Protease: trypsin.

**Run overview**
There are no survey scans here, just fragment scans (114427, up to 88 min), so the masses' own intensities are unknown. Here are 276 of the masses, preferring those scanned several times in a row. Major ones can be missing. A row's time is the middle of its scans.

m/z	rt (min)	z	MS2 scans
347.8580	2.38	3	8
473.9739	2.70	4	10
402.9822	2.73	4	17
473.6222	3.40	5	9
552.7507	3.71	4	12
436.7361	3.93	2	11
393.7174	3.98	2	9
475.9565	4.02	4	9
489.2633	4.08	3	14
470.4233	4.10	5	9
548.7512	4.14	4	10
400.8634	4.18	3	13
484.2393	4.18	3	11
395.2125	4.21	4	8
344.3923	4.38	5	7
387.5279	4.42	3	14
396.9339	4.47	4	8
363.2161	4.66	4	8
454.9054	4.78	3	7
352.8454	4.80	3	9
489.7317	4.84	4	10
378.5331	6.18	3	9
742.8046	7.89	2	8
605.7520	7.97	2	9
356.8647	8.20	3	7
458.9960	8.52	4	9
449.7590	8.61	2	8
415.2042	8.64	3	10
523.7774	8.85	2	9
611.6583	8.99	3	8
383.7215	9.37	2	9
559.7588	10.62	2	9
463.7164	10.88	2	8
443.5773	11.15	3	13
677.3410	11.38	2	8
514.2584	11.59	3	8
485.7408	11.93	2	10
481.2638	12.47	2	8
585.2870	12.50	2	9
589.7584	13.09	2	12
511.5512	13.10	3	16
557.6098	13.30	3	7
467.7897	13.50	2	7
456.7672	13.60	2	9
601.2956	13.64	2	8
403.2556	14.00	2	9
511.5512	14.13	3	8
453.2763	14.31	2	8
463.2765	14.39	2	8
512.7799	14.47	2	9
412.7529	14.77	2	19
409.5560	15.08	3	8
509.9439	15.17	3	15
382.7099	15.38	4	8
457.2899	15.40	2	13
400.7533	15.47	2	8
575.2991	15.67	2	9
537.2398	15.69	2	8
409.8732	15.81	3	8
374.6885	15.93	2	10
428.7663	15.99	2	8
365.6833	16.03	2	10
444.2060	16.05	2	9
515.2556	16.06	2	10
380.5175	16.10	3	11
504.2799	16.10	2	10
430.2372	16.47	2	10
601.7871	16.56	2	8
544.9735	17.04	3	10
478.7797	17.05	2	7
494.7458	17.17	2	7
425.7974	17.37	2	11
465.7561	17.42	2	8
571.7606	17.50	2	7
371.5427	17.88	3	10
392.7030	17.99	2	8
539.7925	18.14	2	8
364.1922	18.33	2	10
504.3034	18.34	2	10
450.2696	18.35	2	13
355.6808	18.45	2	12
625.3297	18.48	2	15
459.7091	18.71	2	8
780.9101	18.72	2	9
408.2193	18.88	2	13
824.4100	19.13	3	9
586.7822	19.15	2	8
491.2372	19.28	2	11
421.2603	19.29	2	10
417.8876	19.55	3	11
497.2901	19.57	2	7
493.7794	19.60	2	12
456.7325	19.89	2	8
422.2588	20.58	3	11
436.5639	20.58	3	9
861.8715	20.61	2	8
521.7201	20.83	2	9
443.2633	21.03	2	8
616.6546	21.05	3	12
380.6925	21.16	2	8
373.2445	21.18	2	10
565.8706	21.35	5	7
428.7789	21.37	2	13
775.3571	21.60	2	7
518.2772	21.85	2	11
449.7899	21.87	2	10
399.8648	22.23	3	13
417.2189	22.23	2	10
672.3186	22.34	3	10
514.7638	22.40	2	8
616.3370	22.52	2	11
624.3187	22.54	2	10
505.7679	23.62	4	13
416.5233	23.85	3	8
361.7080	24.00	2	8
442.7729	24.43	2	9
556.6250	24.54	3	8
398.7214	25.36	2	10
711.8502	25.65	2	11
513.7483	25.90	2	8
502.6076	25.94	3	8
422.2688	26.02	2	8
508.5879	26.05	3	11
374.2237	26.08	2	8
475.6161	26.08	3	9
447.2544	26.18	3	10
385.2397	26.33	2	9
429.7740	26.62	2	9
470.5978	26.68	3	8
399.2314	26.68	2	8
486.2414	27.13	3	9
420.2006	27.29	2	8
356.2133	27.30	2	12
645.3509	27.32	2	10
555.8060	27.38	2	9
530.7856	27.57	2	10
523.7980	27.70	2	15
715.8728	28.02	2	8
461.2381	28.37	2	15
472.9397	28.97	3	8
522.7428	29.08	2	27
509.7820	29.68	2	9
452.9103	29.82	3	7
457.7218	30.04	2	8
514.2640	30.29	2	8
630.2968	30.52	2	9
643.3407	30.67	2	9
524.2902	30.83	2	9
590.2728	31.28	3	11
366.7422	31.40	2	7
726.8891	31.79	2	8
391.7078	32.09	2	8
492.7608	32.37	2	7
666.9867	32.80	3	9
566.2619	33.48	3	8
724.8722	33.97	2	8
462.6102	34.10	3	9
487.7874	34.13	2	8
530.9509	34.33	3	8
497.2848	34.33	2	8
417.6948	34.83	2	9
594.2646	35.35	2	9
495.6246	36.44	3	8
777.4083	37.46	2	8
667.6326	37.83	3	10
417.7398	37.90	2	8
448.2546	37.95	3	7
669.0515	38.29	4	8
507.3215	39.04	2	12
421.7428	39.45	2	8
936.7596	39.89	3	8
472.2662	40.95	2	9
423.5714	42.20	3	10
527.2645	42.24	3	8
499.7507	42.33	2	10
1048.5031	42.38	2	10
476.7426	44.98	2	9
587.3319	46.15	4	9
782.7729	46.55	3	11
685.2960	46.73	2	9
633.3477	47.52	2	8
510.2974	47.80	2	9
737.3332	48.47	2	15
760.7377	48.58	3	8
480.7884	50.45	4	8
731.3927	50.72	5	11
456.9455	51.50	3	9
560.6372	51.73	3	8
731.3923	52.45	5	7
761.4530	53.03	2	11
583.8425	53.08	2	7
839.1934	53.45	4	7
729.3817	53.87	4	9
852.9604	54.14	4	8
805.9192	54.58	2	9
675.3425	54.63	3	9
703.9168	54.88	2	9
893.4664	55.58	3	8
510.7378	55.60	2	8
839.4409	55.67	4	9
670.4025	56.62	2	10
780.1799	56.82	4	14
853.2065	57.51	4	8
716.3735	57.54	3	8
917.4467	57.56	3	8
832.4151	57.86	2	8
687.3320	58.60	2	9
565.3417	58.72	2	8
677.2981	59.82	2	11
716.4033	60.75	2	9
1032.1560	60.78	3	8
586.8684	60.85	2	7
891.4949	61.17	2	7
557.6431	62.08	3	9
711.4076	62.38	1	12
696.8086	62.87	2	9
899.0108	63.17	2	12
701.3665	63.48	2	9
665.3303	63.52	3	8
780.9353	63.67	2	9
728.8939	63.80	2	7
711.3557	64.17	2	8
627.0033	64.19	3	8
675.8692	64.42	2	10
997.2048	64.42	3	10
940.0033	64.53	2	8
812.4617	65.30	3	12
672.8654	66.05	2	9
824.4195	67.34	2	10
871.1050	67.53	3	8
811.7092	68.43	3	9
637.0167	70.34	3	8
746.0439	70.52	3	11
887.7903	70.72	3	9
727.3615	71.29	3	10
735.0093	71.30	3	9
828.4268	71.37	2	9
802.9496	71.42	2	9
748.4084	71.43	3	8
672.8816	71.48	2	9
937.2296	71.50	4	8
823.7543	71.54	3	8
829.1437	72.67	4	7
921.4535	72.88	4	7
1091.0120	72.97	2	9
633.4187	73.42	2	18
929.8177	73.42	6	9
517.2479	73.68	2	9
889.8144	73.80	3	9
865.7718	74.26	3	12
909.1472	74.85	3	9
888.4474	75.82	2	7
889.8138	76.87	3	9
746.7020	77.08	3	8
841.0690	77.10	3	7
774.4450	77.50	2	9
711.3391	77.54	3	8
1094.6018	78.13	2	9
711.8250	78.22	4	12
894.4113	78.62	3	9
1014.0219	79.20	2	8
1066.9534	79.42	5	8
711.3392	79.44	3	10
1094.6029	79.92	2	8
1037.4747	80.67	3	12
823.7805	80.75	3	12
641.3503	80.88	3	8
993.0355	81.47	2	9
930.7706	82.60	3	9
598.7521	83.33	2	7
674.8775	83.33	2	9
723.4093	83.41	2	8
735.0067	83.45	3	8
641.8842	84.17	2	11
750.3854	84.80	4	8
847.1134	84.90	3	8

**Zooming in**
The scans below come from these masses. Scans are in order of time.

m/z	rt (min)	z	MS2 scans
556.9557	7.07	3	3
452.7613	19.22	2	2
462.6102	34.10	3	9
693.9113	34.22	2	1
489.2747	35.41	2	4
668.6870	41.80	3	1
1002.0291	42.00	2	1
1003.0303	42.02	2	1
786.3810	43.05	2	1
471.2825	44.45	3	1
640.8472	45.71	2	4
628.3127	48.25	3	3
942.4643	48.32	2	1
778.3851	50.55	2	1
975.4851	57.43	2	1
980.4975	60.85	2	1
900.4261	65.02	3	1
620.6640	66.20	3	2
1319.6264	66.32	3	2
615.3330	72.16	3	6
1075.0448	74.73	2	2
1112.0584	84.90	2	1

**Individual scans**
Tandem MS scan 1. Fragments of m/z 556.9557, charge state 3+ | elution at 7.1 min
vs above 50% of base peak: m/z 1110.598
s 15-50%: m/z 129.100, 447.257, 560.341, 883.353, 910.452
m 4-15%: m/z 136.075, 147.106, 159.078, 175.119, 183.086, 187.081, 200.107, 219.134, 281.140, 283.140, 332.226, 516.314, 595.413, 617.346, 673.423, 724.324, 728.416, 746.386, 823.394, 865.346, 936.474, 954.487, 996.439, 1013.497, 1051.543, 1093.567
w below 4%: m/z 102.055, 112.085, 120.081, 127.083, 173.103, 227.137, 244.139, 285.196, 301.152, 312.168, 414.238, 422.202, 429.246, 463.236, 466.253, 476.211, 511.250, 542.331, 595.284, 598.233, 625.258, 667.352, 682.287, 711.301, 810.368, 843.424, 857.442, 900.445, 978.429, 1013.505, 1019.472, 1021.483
What it could be:
* GEVSHDGSNLIIN[+0.9840]GKK (60%)
Ion assignments:
y3 +GKK 332.226
y4 +N[+0.9840] 447.257
y5 +I 560.341
y6 +I 673.423
b6 625.258
b7 +G 682.287
b9 +SN 883.353
b10 +L 996.439
y4-H2O 429.246
b9-H2O 865.346
b10-H2O 978.429
a2 159.078
int(N[+0.9840]GK) 301.152
int(IN[+0.9840]GK) 414.238
E immonium 102.055

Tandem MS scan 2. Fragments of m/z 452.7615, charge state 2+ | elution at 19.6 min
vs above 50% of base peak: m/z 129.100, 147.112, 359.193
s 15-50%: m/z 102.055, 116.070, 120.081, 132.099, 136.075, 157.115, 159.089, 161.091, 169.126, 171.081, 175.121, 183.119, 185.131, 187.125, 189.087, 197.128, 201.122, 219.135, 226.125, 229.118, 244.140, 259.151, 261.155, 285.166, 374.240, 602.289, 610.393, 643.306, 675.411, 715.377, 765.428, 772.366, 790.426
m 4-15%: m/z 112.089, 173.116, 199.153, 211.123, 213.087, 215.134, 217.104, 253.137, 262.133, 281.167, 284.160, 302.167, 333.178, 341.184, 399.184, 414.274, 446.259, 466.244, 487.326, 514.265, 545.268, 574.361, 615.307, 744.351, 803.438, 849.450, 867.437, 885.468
What it could be:
* LDTSILNK at M+1 (99%)
Ion assignments:
y1 +K 147.112
y2 +N 261.155
y3 +L 374.240
y4 +I 487.326
y5 +S 574.361
y6 +T 675.411
y7 +D 790.426
b2 +LD 229.118
b4-H2O 399.184
a2 201.122
a3 302.167

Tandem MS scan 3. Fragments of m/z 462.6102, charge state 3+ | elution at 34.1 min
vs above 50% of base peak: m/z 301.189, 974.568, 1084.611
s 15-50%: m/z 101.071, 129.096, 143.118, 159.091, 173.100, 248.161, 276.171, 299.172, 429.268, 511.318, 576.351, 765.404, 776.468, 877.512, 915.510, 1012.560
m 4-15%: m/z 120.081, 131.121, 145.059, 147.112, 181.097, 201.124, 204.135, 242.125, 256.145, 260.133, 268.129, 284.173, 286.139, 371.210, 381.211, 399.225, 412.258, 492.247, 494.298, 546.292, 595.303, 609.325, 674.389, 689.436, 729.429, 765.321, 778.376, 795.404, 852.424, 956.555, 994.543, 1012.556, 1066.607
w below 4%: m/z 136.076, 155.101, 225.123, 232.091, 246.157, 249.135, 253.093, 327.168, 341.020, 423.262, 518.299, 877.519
What it could be:
* IGIQPTSIFKPGK (98%)
Ion assignments:
y1 +K 147.112
y2 +G 204.135
y3 +P 301.189
y5 +FK 576.351
y6 +I 689.436
y7 +S 776.468
y8 +T 877.512
y9 +P 974.568
b4 412.258
y9-H2O 956.555
y10-H2O 1084.611
a2 143.118
int(SI) 201.124
int(PTS-H2O) 268.129
int(FK) 276.171
int(PTS) 286.139
int(GIQ) 299.172
int(QPT) 327.168
int(PTSI) 399.225
int(PTSIF) 546.292
int(PTSIFK) 674.389
Q immonium 101.071
F immonium 120.081

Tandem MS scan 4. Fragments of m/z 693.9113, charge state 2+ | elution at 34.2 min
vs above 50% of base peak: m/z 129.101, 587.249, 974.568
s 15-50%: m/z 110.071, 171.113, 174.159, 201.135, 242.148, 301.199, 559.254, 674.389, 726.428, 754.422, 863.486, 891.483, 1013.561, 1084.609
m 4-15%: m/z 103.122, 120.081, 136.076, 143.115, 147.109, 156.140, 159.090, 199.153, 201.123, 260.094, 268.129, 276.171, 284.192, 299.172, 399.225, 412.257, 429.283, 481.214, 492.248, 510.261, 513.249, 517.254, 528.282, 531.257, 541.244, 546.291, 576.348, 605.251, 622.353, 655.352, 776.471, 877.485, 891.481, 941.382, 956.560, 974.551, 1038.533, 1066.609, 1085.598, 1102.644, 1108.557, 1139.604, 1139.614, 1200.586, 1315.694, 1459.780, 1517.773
What it could be:
* IGIQPTSIFKPGK at M+1 (99%)
Ion assignments:
y4 429.283
y5 +F 576.348
y7 +SI 776.471
y9 +PT 974.568
y10 +Q 1102.644
b2 +IG 171.113
b3 +I 284.192
b4 +Q 412.257
y1-H2O 129.101
y9-H2O 956.560
y10-H2O 1084.609
y10-NH3 1085.598
int(GIQ) 299.172
int(PTSI) 399.225
int(PTSIF) 546.291
int(PTSIFK) 674.389
F immonium 120.081

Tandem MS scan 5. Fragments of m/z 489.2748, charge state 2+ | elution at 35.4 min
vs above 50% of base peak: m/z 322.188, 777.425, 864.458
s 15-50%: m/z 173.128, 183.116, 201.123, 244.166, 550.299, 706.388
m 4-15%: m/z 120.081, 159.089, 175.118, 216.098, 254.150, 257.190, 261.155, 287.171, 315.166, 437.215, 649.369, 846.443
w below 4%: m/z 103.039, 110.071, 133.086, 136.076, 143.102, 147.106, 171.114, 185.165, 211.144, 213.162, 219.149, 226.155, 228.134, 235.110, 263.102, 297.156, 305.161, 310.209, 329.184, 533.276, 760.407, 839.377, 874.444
What it could be:
* ISAGVIDFR (99%)
Ion assignments:
y1 +R 175.118
y2 +F 322.188
y3 +D 437.215
y4 +I 550.299
y5 +V 649.369
y6 +G 706.388
y7 +A 777.425
y8 +S 864.458
b2 +IS 201.123
b4 +AG 329.184
y2-NH3 305.161
y4-NH3 533.276
y8-H2O 846.443
b3-H2O 254.150
a2 173.128
a3 244.166
int(VI-CO) 185.165
int(VI) 213.162
int(SAG) 216.098
int(AGV) 228.134
int(DF) 263.102
int(SAGV) 315.166
F immonium 120.081

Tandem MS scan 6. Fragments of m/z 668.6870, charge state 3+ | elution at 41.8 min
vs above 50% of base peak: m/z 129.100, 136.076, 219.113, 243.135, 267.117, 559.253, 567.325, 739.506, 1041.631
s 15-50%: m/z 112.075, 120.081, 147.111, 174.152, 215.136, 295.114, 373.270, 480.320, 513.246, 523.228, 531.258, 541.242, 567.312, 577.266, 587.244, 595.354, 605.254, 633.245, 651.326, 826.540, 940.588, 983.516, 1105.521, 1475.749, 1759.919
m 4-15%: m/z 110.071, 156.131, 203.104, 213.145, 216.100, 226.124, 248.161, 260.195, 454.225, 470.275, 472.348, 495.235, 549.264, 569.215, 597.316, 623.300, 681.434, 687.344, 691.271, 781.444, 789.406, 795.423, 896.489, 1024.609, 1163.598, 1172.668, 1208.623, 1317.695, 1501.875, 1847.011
What it could be:
* IEVPIENPQSDLTPPTPR at M+1 (90%)
Ion assignments:
y4 470.275
y5 +P 567.325
y7 +LT 781.444
y8 +D 896.489
y9 +S 983.516
y11 +PQ 1208.623
b2 +IE 243.135
b7 795.423
a2 215.136

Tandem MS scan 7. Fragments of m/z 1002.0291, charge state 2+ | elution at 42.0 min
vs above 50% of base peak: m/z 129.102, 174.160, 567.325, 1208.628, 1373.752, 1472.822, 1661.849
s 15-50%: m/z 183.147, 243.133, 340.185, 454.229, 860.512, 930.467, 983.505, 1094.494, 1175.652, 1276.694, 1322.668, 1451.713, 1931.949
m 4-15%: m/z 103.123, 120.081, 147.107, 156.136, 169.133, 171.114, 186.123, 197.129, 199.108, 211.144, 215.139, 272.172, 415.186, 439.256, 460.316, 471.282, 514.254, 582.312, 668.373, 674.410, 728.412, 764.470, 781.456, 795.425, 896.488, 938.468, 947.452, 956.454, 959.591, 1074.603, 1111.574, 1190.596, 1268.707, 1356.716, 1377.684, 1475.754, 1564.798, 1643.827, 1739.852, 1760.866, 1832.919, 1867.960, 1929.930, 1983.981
What it could be:
* IEVPIENPQSDLTPPTPR (99%)
Ion assignments:
y2 +PR 272.172
y5 +PPT 567.325
y6 +T 668.373
y7 +L 781.456
y8 +D 896.488
y10 +QS 1111.574
y11 +P 1208.628
y12 +N 1322.668
y13 +E 1451.713
y14 +I 1564.798
y15 +P 1661.849
b2 +IE 243.133
b4 +VP 439.256
b7 +IEN 795.425
y15-H2O 1643.827
a2 215.139
int(PIE) 340.185
int(PIEN) 454.229

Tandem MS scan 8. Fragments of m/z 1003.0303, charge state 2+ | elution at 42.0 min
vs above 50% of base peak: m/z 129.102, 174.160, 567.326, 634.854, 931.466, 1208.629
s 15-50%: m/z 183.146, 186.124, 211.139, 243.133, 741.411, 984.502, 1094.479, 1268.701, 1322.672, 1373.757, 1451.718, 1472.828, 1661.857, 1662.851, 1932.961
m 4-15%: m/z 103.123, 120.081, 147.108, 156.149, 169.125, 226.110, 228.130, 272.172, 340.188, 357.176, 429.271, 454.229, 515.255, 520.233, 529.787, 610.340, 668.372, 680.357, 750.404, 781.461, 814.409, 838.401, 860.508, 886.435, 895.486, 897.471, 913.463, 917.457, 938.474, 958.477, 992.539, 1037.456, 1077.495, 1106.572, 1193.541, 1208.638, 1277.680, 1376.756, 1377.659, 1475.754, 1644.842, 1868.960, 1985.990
What it could be:
* IEVPIENPQSDLTPPTPR at M+2 (99%)
Ion assignments:
y2 +PR 272.172
y5 +PPT 567.326
y6 +T 668.372
y7 +L 781.461
y11 1208.629
y12 +N 1322.672
y13 +E 1451.718
y15 +PI 1661.857
b2 +IE 243.133
y15-NH3 1644.842
int(PIE) 340.188
int(IEN) 357.176
int(PIEN) 454.229
y15 M+1 1662.851

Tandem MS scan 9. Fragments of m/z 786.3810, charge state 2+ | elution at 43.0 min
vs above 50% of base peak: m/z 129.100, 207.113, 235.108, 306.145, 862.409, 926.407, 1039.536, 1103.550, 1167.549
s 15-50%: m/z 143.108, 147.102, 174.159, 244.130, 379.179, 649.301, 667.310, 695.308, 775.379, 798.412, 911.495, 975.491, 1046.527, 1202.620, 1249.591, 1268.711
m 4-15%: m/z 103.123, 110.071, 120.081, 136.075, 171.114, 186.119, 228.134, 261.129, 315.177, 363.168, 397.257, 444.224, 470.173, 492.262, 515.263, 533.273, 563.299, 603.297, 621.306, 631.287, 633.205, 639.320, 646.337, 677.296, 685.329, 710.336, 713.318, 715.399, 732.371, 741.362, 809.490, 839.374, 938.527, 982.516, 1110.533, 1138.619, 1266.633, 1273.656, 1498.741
What it could be:
* SFAVGALSEM[+15.9949]ALGM[+15.9949]R (99%)
Ion assignments:
y3 +GM[+15.9949]R 379.179
y4 +L 492.262
y5 +A 563.299
y6 +M[+15.9949] 710.336
y7 +E 839.374
y8 +S 926.407
y10 +AL 1110.533
y11 +G 1167.549
y12 +V 1266.633
b2 +SF 235.108
b3 +A 306.145
b6 +VGA 533.273
y3-CH4SO 315.177
y6-CH4SO 646.337
y7-CH4SO 775.379
y8-CH4SO 862.409
y9-CH4SO 975.491
y10-CH4SO 1046.527
y11-CH4SO 1103.550
y12-CH4SO 1202.620
y12-NH3 1249.591
y13-CH4SO 1273.656
b5-H2O 444.224
b6-H2O 515.263
a2 207.113
int(AVG) 228.134
F immonium 120.081

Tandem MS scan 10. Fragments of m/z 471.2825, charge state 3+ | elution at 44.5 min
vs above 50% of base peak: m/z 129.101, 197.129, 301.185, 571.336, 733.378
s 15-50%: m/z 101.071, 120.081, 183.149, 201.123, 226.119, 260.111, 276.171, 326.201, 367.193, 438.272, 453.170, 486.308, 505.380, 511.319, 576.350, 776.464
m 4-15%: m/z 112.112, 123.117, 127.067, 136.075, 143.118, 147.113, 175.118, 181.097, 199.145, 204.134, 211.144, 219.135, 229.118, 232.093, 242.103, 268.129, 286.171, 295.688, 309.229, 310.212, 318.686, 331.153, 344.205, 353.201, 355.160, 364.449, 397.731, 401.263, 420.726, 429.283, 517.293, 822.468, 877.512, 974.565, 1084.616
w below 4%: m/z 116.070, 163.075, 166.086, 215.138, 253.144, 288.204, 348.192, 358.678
Against scan 3, this peptide measures about 26.02 Da heavier. The peaks in common include scan 3's y1, y2, y3, y5, y7, y8 and y9. Shifted by that mass: that scan's b4 to 438.272.
What it could be:
* [+26.0157]-IGIQPTSIFKPGK (90%)
Ion assignments:
y1 +K 147.113
y2 +G 204.134
y3 +P 301.185
y4 +K 429.283
y5 +F 576.350
y7 +SI 776.464
y8 +T 877.512
y9 +P 974.565
b2 +[+26.0157]-IG 197.129
b3 +I 310.212
b4 +Q 438.272
y1-H2O 129.101
y10-H2O 1084.616
a1 112.112
int(SIF) 348.192
int(IFKP) 486.308
Q immonium 101.071
F immonium 120.081

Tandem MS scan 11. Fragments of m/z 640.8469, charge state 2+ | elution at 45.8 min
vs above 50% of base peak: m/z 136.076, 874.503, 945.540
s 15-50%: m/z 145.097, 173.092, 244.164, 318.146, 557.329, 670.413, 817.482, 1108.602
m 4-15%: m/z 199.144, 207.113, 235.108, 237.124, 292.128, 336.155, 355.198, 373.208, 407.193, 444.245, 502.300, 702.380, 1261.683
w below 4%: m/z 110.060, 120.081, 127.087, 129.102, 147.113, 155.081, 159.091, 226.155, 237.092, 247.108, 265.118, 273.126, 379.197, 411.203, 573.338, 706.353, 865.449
What it could be:
* ATYAGFLLAEPK (99%)
Ion assignments:
y1 +K 147.113
y2 +P 244.164
y3 +E 373.208
y4 +A 444.245
y5 +L 557.329
y6 +L 670.413
y7 +F 817.482
y8 +G 874.503
y9 +A 945.540
y10 +Y 1108.602
b2 +AT 173.092
b3 +Y 336.155
b4 +A 407.193
y1-H2O 129.102
y2-H2O 226.155
y3-H2O 355.198
b2-H2O 155.081
b3-H2O 318.146
b7-H2O 706.353
a2 145.097
a4 379.197
int(YA-CO) 207.113
int(YA) 235.108
int(TY-CO) 237.124
int(TY-H2O) 247.108
int(TY) 265.118
int(YAG) 292.128
F immonium 120.081
Y immonium 136.076

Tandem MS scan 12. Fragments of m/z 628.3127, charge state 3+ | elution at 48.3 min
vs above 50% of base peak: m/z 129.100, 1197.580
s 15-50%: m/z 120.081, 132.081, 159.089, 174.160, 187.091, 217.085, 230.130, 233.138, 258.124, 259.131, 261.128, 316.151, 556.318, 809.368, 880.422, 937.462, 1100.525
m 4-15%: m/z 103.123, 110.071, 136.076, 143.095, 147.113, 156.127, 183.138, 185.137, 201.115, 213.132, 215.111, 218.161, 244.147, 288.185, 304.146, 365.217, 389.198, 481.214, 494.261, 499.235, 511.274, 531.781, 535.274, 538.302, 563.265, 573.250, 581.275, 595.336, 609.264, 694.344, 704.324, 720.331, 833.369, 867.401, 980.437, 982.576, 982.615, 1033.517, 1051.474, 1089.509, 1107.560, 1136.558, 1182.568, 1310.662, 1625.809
What it could be:
* AWTDVLPYKDAEEFAK (99%)
Ion assignments:
y1 +K 147.113
y3 +FA 365.217
y4 +E 494.261
y6 +AE 694.344
y7 +D 809.368
y8 +K 937.462
y9 +Y 1100.525
y10 +P 1197.580
y11 +L 1310.662
y14 +TDV 1625.809
b2 +AW 258.124
a2 230.130
int(TDV) 316.151
int(PYKDAE) 704.324
F immonium 120.081
Y immonium 136.076
W immonium 159.089

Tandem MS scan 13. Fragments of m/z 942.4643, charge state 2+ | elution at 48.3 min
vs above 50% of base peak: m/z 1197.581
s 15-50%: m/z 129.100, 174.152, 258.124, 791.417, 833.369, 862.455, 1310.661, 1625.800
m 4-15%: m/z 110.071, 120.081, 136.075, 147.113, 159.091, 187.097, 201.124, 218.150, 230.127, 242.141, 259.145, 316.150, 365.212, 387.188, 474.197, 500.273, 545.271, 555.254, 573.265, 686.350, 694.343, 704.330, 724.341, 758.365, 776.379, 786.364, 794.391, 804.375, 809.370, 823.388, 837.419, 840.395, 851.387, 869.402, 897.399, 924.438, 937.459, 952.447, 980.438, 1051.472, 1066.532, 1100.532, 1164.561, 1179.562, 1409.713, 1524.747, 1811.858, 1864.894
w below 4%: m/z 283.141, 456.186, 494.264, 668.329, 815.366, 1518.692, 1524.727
What it could be:
* AWTDVLPYKDAEEFAK at M+1 (99%)
Ion assignments:
y1 +K 147.113
y2 +A 218.150
y3 +F 365.212
y4 +E 494.264
y6 +AE 694.343
y7 +D 809.370
y8 +K 937.459
y9 +Y 1100.532
y10 +P 1197.581
y11 +L 1310.661
y12 +V 1409.713
y13 +D 1524.747
y14 +T 1625.800
y15 +W 1811.858
b2 +AW 258.124
b4 +TD 474.197
b5 +V 573.265
b6 +L 686.350
b13 1518.692
y1-H2O 129.100
y2-NH3 201.124
y10-H2O 1179.562
b4-H2O 456.186
b5-H2O 555.254
b6-H2O 668.329
a2 230.127
a5 545.271
int(TDV) 316.150
F immonium 120.081
Y immonium 136.075
W immonium 159.091

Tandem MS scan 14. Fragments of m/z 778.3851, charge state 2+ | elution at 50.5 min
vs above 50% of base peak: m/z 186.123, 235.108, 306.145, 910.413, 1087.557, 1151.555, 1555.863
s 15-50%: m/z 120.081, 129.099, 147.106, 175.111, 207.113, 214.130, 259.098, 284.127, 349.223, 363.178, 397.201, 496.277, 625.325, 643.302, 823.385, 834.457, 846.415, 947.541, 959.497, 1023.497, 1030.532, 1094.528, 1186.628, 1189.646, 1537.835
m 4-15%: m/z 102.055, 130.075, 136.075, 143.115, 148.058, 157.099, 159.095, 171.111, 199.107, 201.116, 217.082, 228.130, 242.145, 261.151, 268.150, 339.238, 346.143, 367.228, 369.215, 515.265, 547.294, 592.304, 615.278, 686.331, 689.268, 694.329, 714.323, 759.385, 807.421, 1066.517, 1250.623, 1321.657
Relative to scan 9, the neutral mass is about 15.99 Da lighter. Shared peaks include scan 9's b2 and b3. Moved by the same mass: that scan's y3 to 363.178, y5 to 547.294, y6 to 694.329, y7 to 823.385, y8 to 910.413.
What it could be:
* SFAVGALSEM[+15.9949]ALGMR (98%)
Ion assignments:
y3 +GMR 363.178
y5 +AL 547.294
y6 +M[+15.9949] 694.329
y7 +E 823.385
y8 +S 910.413
y9 +L 1023.497
y10 +A 1094.528
y11 +G 1151.555
y13 +AV 1321.657
b2 +SF 235.108
b3 +A 306.145
b13 1250.623
y7-CH4SO 759.385
y8-CH4SO 846.415
y9-CH4SO 959.497
y10-CH4SO 1030.532
y11-CH4SO 1087.557
y12-CH4SO 1186.628
b6-H2O 515.265
a2 207.113
E immonium 102.055
F immonium 120.081

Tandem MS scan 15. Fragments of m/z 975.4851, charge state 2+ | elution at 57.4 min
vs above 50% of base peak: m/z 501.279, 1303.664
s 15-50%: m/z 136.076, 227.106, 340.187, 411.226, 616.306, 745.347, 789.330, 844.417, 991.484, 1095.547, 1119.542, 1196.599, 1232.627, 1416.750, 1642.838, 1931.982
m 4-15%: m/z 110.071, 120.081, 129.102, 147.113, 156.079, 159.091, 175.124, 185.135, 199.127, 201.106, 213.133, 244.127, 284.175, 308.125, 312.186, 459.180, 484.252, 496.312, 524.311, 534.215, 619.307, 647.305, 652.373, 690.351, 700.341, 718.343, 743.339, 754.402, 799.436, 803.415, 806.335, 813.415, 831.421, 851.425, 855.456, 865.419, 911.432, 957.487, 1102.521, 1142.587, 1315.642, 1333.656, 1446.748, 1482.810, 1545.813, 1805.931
What it could be:
* SGYPEIALQFVEDPQTR (99%)
Ion assignments:
y4 501.279
y5 +D 616.306
y6 +E 745.347
y7 +V 844.417
y8 +F 991.484
y9 +Q 1119.542
y10 +L 1232.627
y11 +A 1303.664
y12 +I 1416.750
y14 +PE 1642.838
b3 +SGY 308.125
b5 +PE 534.215
b6 +I 647.305
b7 +A 718.343
b8 +L 831.421
y4-NH3 484.252
y9-NH3 1102.521
b8-H2O 813.415
a6 619.307
a7 690.351
int(PEI) 340.187
int(PEIA) 411.226
int(PEIAL) 524.311
F immonium 120.081
Y immonium 136.076

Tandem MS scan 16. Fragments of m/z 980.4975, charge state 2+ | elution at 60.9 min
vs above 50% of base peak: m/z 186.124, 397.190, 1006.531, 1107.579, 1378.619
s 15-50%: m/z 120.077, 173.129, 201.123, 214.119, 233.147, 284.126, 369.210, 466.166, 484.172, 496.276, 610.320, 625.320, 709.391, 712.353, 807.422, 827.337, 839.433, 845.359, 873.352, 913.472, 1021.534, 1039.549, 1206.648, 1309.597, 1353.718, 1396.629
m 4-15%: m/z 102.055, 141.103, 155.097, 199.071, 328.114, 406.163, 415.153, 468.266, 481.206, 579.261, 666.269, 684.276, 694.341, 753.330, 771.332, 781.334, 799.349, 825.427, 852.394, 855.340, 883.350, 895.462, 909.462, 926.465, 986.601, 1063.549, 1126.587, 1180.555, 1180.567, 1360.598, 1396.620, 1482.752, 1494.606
What it could be:
* LSFEEFVTPGTNSVLYR at M+1 (90%)
Ion assignments:
y9 1006.531
y10 +T 1107.579
y11 +V 1206.648
y12 +F 1353.718
y13 +E 1482.752
b2 +LS 201.123
a2 173.129
int(FEE) 406.163
E immonium 102.055

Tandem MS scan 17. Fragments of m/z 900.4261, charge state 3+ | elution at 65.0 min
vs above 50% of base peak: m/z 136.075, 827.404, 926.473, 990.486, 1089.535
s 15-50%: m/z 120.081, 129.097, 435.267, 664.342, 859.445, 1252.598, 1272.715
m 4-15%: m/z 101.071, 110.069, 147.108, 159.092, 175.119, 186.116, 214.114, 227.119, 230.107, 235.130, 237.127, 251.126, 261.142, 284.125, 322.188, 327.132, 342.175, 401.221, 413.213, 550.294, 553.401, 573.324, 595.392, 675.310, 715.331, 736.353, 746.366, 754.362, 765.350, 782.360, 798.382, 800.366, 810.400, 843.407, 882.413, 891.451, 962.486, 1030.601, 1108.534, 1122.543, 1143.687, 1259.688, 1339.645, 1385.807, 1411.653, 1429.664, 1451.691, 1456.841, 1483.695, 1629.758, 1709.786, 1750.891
What it could be:
* FSQVFHLMPEGSSYYVYNDIFR (99%)
Ion assignments:
y1 +R 175.119
y2 +F 322.188
y3 +I 435.267
y4 +D 550.294
y5 +N 664.342
y6 +Y 827.404
y7 +V 926.473
y8 +Y 1089.535
y9 +Y 1252.598
y10 +S 1339.645
y12 +GS 1483.695
y14 +PE 1709.786
b6 746.366
b7 +L 859.445
b8 +M 990.486
b13-H2O 1429.664
b13-H2O++ 715.331
a8 962.486
int(PEG) 284.125
int(YY) 327.132
Q immonium 101.071
H immonium 110.069
F immonium 120.081
Y immonium 136.075

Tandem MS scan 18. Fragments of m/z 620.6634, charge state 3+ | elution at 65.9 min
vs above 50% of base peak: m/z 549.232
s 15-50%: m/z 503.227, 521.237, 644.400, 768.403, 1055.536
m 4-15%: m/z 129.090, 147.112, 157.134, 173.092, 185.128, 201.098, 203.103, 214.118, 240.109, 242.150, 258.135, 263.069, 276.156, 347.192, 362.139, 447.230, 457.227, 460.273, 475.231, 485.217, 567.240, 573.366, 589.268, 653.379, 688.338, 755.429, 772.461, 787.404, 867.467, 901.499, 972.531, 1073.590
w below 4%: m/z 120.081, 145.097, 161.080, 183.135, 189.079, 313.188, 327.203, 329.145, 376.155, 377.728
What it could be:
* GGVIM[+15.9949]DVVTAEQAIIAEK (99%)
Ion assignments:
y1 +K 147.112
y2 +E 276.156
y3 +A 347.192
y4 +I 460.273
y5 +I 573.366
y6 +A 644.400
y7 +Q 772.461
y8 +E 901.499
y9 +A 972.531
y10 +T 1073.590
b3 +GGV 214.118
b4 +I 327.203
b6 +M[+15.9949]D 589.268
b7 +V 688.338
b8 +V 787.404
y7-NH3 755.429
y7-H2O++ 377.728
int(QAI) 313.188
int(AEQ) 329.145
int(M[+15.9949]DV) 362.139
int(IM[+15.9949]D) 376.155
Likely interfering peptide: ALGMVDAFIFR, 2+, precursor 620.33. Ions: b2 185.128, b3 242.150, y5 653.379, y6 768.403, y9 1055.536

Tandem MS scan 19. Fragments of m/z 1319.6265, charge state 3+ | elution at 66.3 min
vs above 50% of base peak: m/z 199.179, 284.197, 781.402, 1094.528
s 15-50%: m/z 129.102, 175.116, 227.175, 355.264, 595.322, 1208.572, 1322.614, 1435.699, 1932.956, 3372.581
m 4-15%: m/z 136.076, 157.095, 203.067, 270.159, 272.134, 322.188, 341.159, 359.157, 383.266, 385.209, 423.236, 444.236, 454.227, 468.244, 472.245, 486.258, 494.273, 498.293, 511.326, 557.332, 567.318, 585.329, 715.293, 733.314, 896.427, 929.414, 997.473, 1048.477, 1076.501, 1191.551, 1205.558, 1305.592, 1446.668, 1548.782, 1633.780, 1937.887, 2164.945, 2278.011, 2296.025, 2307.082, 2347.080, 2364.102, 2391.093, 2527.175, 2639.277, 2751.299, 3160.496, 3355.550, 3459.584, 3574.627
What it could be:
* IIGVDSPDGSTFQLYGHNENTYLINNPTDWTATFR (99%)
Ion assignments:
y2 +FR 322.188
y3 +T 423.236
y4 +A 494.273
y5 +T 595.322
y6 +W 781.402
y7 +D 896.427
y8 +T 997.473
y9 +P 1094.528
y10 +N 1208.572
y11 +N 1322.614
y12 +I 1435.699
y13 +L 1548.782
y19 2307.082
y20 +G 2364.102
y21 +Y 2527.175
y27 3160.496
y29 +PD 3372.581
y30 +S 3459.584
y31 +D 3574.627
b2 +II 227.175
b3 +G 284.197
b4 +V 383.266
b5 +D 498.293
b6 +S 585.329
y10-NH3 1191.551
y11-NH3 1305.592
y20-NH3 2347.080
y23-NH3 2751.299
y29-NH3 3355.550
b6-H2O 567.318
b16-NH3 1633.780
b22-H2O 2391.093
a2 199.179
a6 557.332
int(DS) 203.067
int(GVDS) 359.157
int(IGVD) 385.209
Y immonium 136.076

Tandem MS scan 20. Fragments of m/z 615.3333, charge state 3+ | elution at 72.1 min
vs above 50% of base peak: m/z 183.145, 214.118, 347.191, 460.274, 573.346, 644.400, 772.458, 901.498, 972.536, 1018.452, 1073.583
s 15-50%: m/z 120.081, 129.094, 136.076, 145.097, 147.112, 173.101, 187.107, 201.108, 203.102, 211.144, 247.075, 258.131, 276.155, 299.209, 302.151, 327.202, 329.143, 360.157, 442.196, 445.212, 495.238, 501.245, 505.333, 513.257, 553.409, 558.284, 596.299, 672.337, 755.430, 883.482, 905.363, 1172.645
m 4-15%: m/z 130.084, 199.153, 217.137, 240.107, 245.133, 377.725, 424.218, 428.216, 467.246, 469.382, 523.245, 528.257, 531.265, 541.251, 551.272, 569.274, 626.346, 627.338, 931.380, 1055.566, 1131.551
Against scan 18, the neutral mass is about 15.99 Da lighter. Shared peaks include scan 18's y2, y3, y4, y6, y7, y8, y9 and y10. Shifted by that mass: that scan's b7 to 672.337.
What it could be:
* GGVIMDVVTAEQAIIAEK (99%)
Ion assignments:
y1 +K 147.112
y2 +E 276.155
y3 +A 347.191
y4 +I 460.274
y6 +AI 644.400
y7 +Q 772.458
y8 +E 901.498
y9 +A 972.536
y10 +T 1073.583
y11 +V 1172.645
b3 +GGV 214.118
b4 +I 327.202
b7 +MDV 672.337
y1-NH3 130.084
y7-NH3 755.430
y7-H2O++ 377.725
y8-H2O 883.482
y10-H2O 1055.566
a4 299.209
int(IM-CO) 217.137
int(IM) 245.133
int(MD) 247.075
int(AEQ) 329.143
int(IMD) 360.157
int(MDVV) 445.212

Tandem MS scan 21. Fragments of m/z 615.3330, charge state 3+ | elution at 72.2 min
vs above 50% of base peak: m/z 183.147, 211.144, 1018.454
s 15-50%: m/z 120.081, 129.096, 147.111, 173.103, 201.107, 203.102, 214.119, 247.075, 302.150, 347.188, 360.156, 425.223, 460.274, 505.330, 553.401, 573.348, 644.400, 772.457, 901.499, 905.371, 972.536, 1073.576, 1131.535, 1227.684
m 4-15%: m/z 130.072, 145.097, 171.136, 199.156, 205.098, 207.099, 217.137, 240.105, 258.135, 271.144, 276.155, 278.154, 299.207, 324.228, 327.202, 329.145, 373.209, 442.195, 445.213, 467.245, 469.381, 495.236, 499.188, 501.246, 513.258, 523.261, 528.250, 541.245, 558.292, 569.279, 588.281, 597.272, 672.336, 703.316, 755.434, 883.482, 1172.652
Same precursor as scan 20 and at about the same time. Shared peaks include that scan's y3, y4, y6, y7, y8, y9, y10 and y11.
What it could be:
* GGVIMDVVTAEQAIIAEK (99%)
Ion assignments:
y1 +K 147.111
y2 +E 276.155
y3 +A 347.188
y4 +I 460.274
y6 +AI 644.400
y7 +Q 772.457
y8 +E 901.499
y9 +A 972.536
y10 +T 1073.576
y11 +V 1172.652
b3 +GGV 214.119
b4 +I 327.202
b7 +MDV 672.336
y7-NH3 755.434
y8-H2O 883.482
a4 299.207
int(AEQ) 329.145
int(IMD) 360.156
int(MDVV) 445.213

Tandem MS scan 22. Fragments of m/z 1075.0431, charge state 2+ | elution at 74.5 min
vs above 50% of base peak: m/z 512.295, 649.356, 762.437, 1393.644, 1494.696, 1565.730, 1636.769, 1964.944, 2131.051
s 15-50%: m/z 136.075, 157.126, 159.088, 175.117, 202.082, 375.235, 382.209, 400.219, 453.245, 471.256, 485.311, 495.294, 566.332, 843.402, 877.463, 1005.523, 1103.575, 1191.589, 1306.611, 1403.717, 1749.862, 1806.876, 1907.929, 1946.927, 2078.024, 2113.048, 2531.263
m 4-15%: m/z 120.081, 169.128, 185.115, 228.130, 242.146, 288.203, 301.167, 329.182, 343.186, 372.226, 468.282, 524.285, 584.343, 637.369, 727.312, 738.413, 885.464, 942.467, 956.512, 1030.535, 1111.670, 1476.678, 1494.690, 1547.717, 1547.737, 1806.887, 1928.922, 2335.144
What it could be:
* AIGTGLAATSDDAQDIHHSIR (90%)
Ion assignments:
y1 +R 175.117
y2 +I 288.203
y3 +S 375.235
y4 +H 512.295
y5 +H 649.356
y6 +I 762.437
y7 +D 877.463
y8 +Q 1005.523
y10 +DA 1191.589
y11 +D 1306.611
y12 +S 1393.644
y13 +T 1494.696
y14 +A 1565.730
y15 +A 1636.769
y16 +L 1749.862
y17 +G 1806.876
y18 +T 1907.929
y19 +G 1964.944
y20 +I 2078.024
b5 400.219
b7 +LA 584.343
y13-H2O 1476.678
y14-H2O 1547.717
y19-H2O 1946.927
b5-H2O 382.209
b6-H2O 495.294
b7-H2O 566.332
b8-H2O 637.369
b9-H2O 738.413
a5 372.226
int(IGTG) 329.182

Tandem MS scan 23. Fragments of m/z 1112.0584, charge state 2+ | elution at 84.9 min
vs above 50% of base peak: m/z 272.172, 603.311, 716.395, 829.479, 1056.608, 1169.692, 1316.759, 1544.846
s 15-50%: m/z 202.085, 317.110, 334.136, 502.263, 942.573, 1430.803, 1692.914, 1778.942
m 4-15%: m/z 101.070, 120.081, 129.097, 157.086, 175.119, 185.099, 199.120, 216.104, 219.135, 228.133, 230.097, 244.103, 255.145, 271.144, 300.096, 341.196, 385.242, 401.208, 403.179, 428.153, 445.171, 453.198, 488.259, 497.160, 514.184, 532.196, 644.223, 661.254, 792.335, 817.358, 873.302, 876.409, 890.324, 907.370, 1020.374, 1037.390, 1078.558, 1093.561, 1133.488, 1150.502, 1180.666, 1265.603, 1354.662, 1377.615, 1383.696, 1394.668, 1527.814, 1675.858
What it could be:
* SNDQSFNNFINILLTTEPR (99%)
Ion assignments:
y1 +R 175.119
y2 +P 272.172
y4 +TE 502.263
y5 +T 603.311
y6 +L 716.395
y7 +L 829.479
y9 +NI 1056.608
y10 +I 1169.692
y11 +F 1316.759
y12 +N 1430.803
y13 +N 1544.846
y15 +SF 1778.942
b2 +SN 202.085
b3 +D 317.110
b4 +Q 445.171
b5 +S 532.196
y2-NH3 255.145
y13-NH3 1527.814
b6-H2O 661.254
b8-NH3 890.324
b9-NH3 1037.390
b12-NH3 1377.615
int(IN) 228.133
Q immonium 101.070
F immonium 120.081

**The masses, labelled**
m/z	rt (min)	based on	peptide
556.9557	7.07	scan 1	GEVSHDGSNLIIN[+0.9840]GKK (uncertain)
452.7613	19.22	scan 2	LDTSILNK at M+1
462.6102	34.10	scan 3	IGIQPTSIFKPGK
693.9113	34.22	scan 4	IGIQPTSIFKPGK at M+1
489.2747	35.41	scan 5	ISAGVIDFR
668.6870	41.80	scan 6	IEVPIENPQSDLTPPTPR at M+1
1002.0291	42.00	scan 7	IEVPIENPQSDLTPPTPR
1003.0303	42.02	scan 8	IEVPIENPQSDLTPPTPR at M+2
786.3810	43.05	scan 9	SFAVGALSEM[+15.9949]ALGM[+15.9949]R
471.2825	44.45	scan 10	[+26.0157]-IGIQPTSIFKPGK
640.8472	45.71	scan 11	ATYAGFLLAEPK
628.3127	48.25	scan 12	AWTDVLPYKDAEEFAK
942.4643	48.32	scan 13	AWTDVLPYKDAEEFAK at M+1
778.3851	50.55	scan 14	SFAVGALSEM[+15.9949]ALGMR
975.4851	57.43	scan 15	SGYPEIALQFVEDPQTR
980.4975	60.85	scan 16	LSFEEFVTPGTNSVLYR at M+1
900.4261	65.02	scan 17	FSQVFHLMPEGSSYYVYNDIFR
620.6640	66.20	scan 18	GGVIM[+15.9949]DVVTAEQAIIAEK
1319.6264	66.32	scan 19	IIGVDSPDGSTFQLYGHNENTYLINNPTDWTATFR
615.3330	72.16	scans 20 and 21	GGVIMDVVTAEQAIIAEK
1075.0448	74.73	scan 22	AIGTGLAATSDDAQDIHHSIR
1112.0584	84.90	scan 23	SNDQSFNNFINILLTTEPR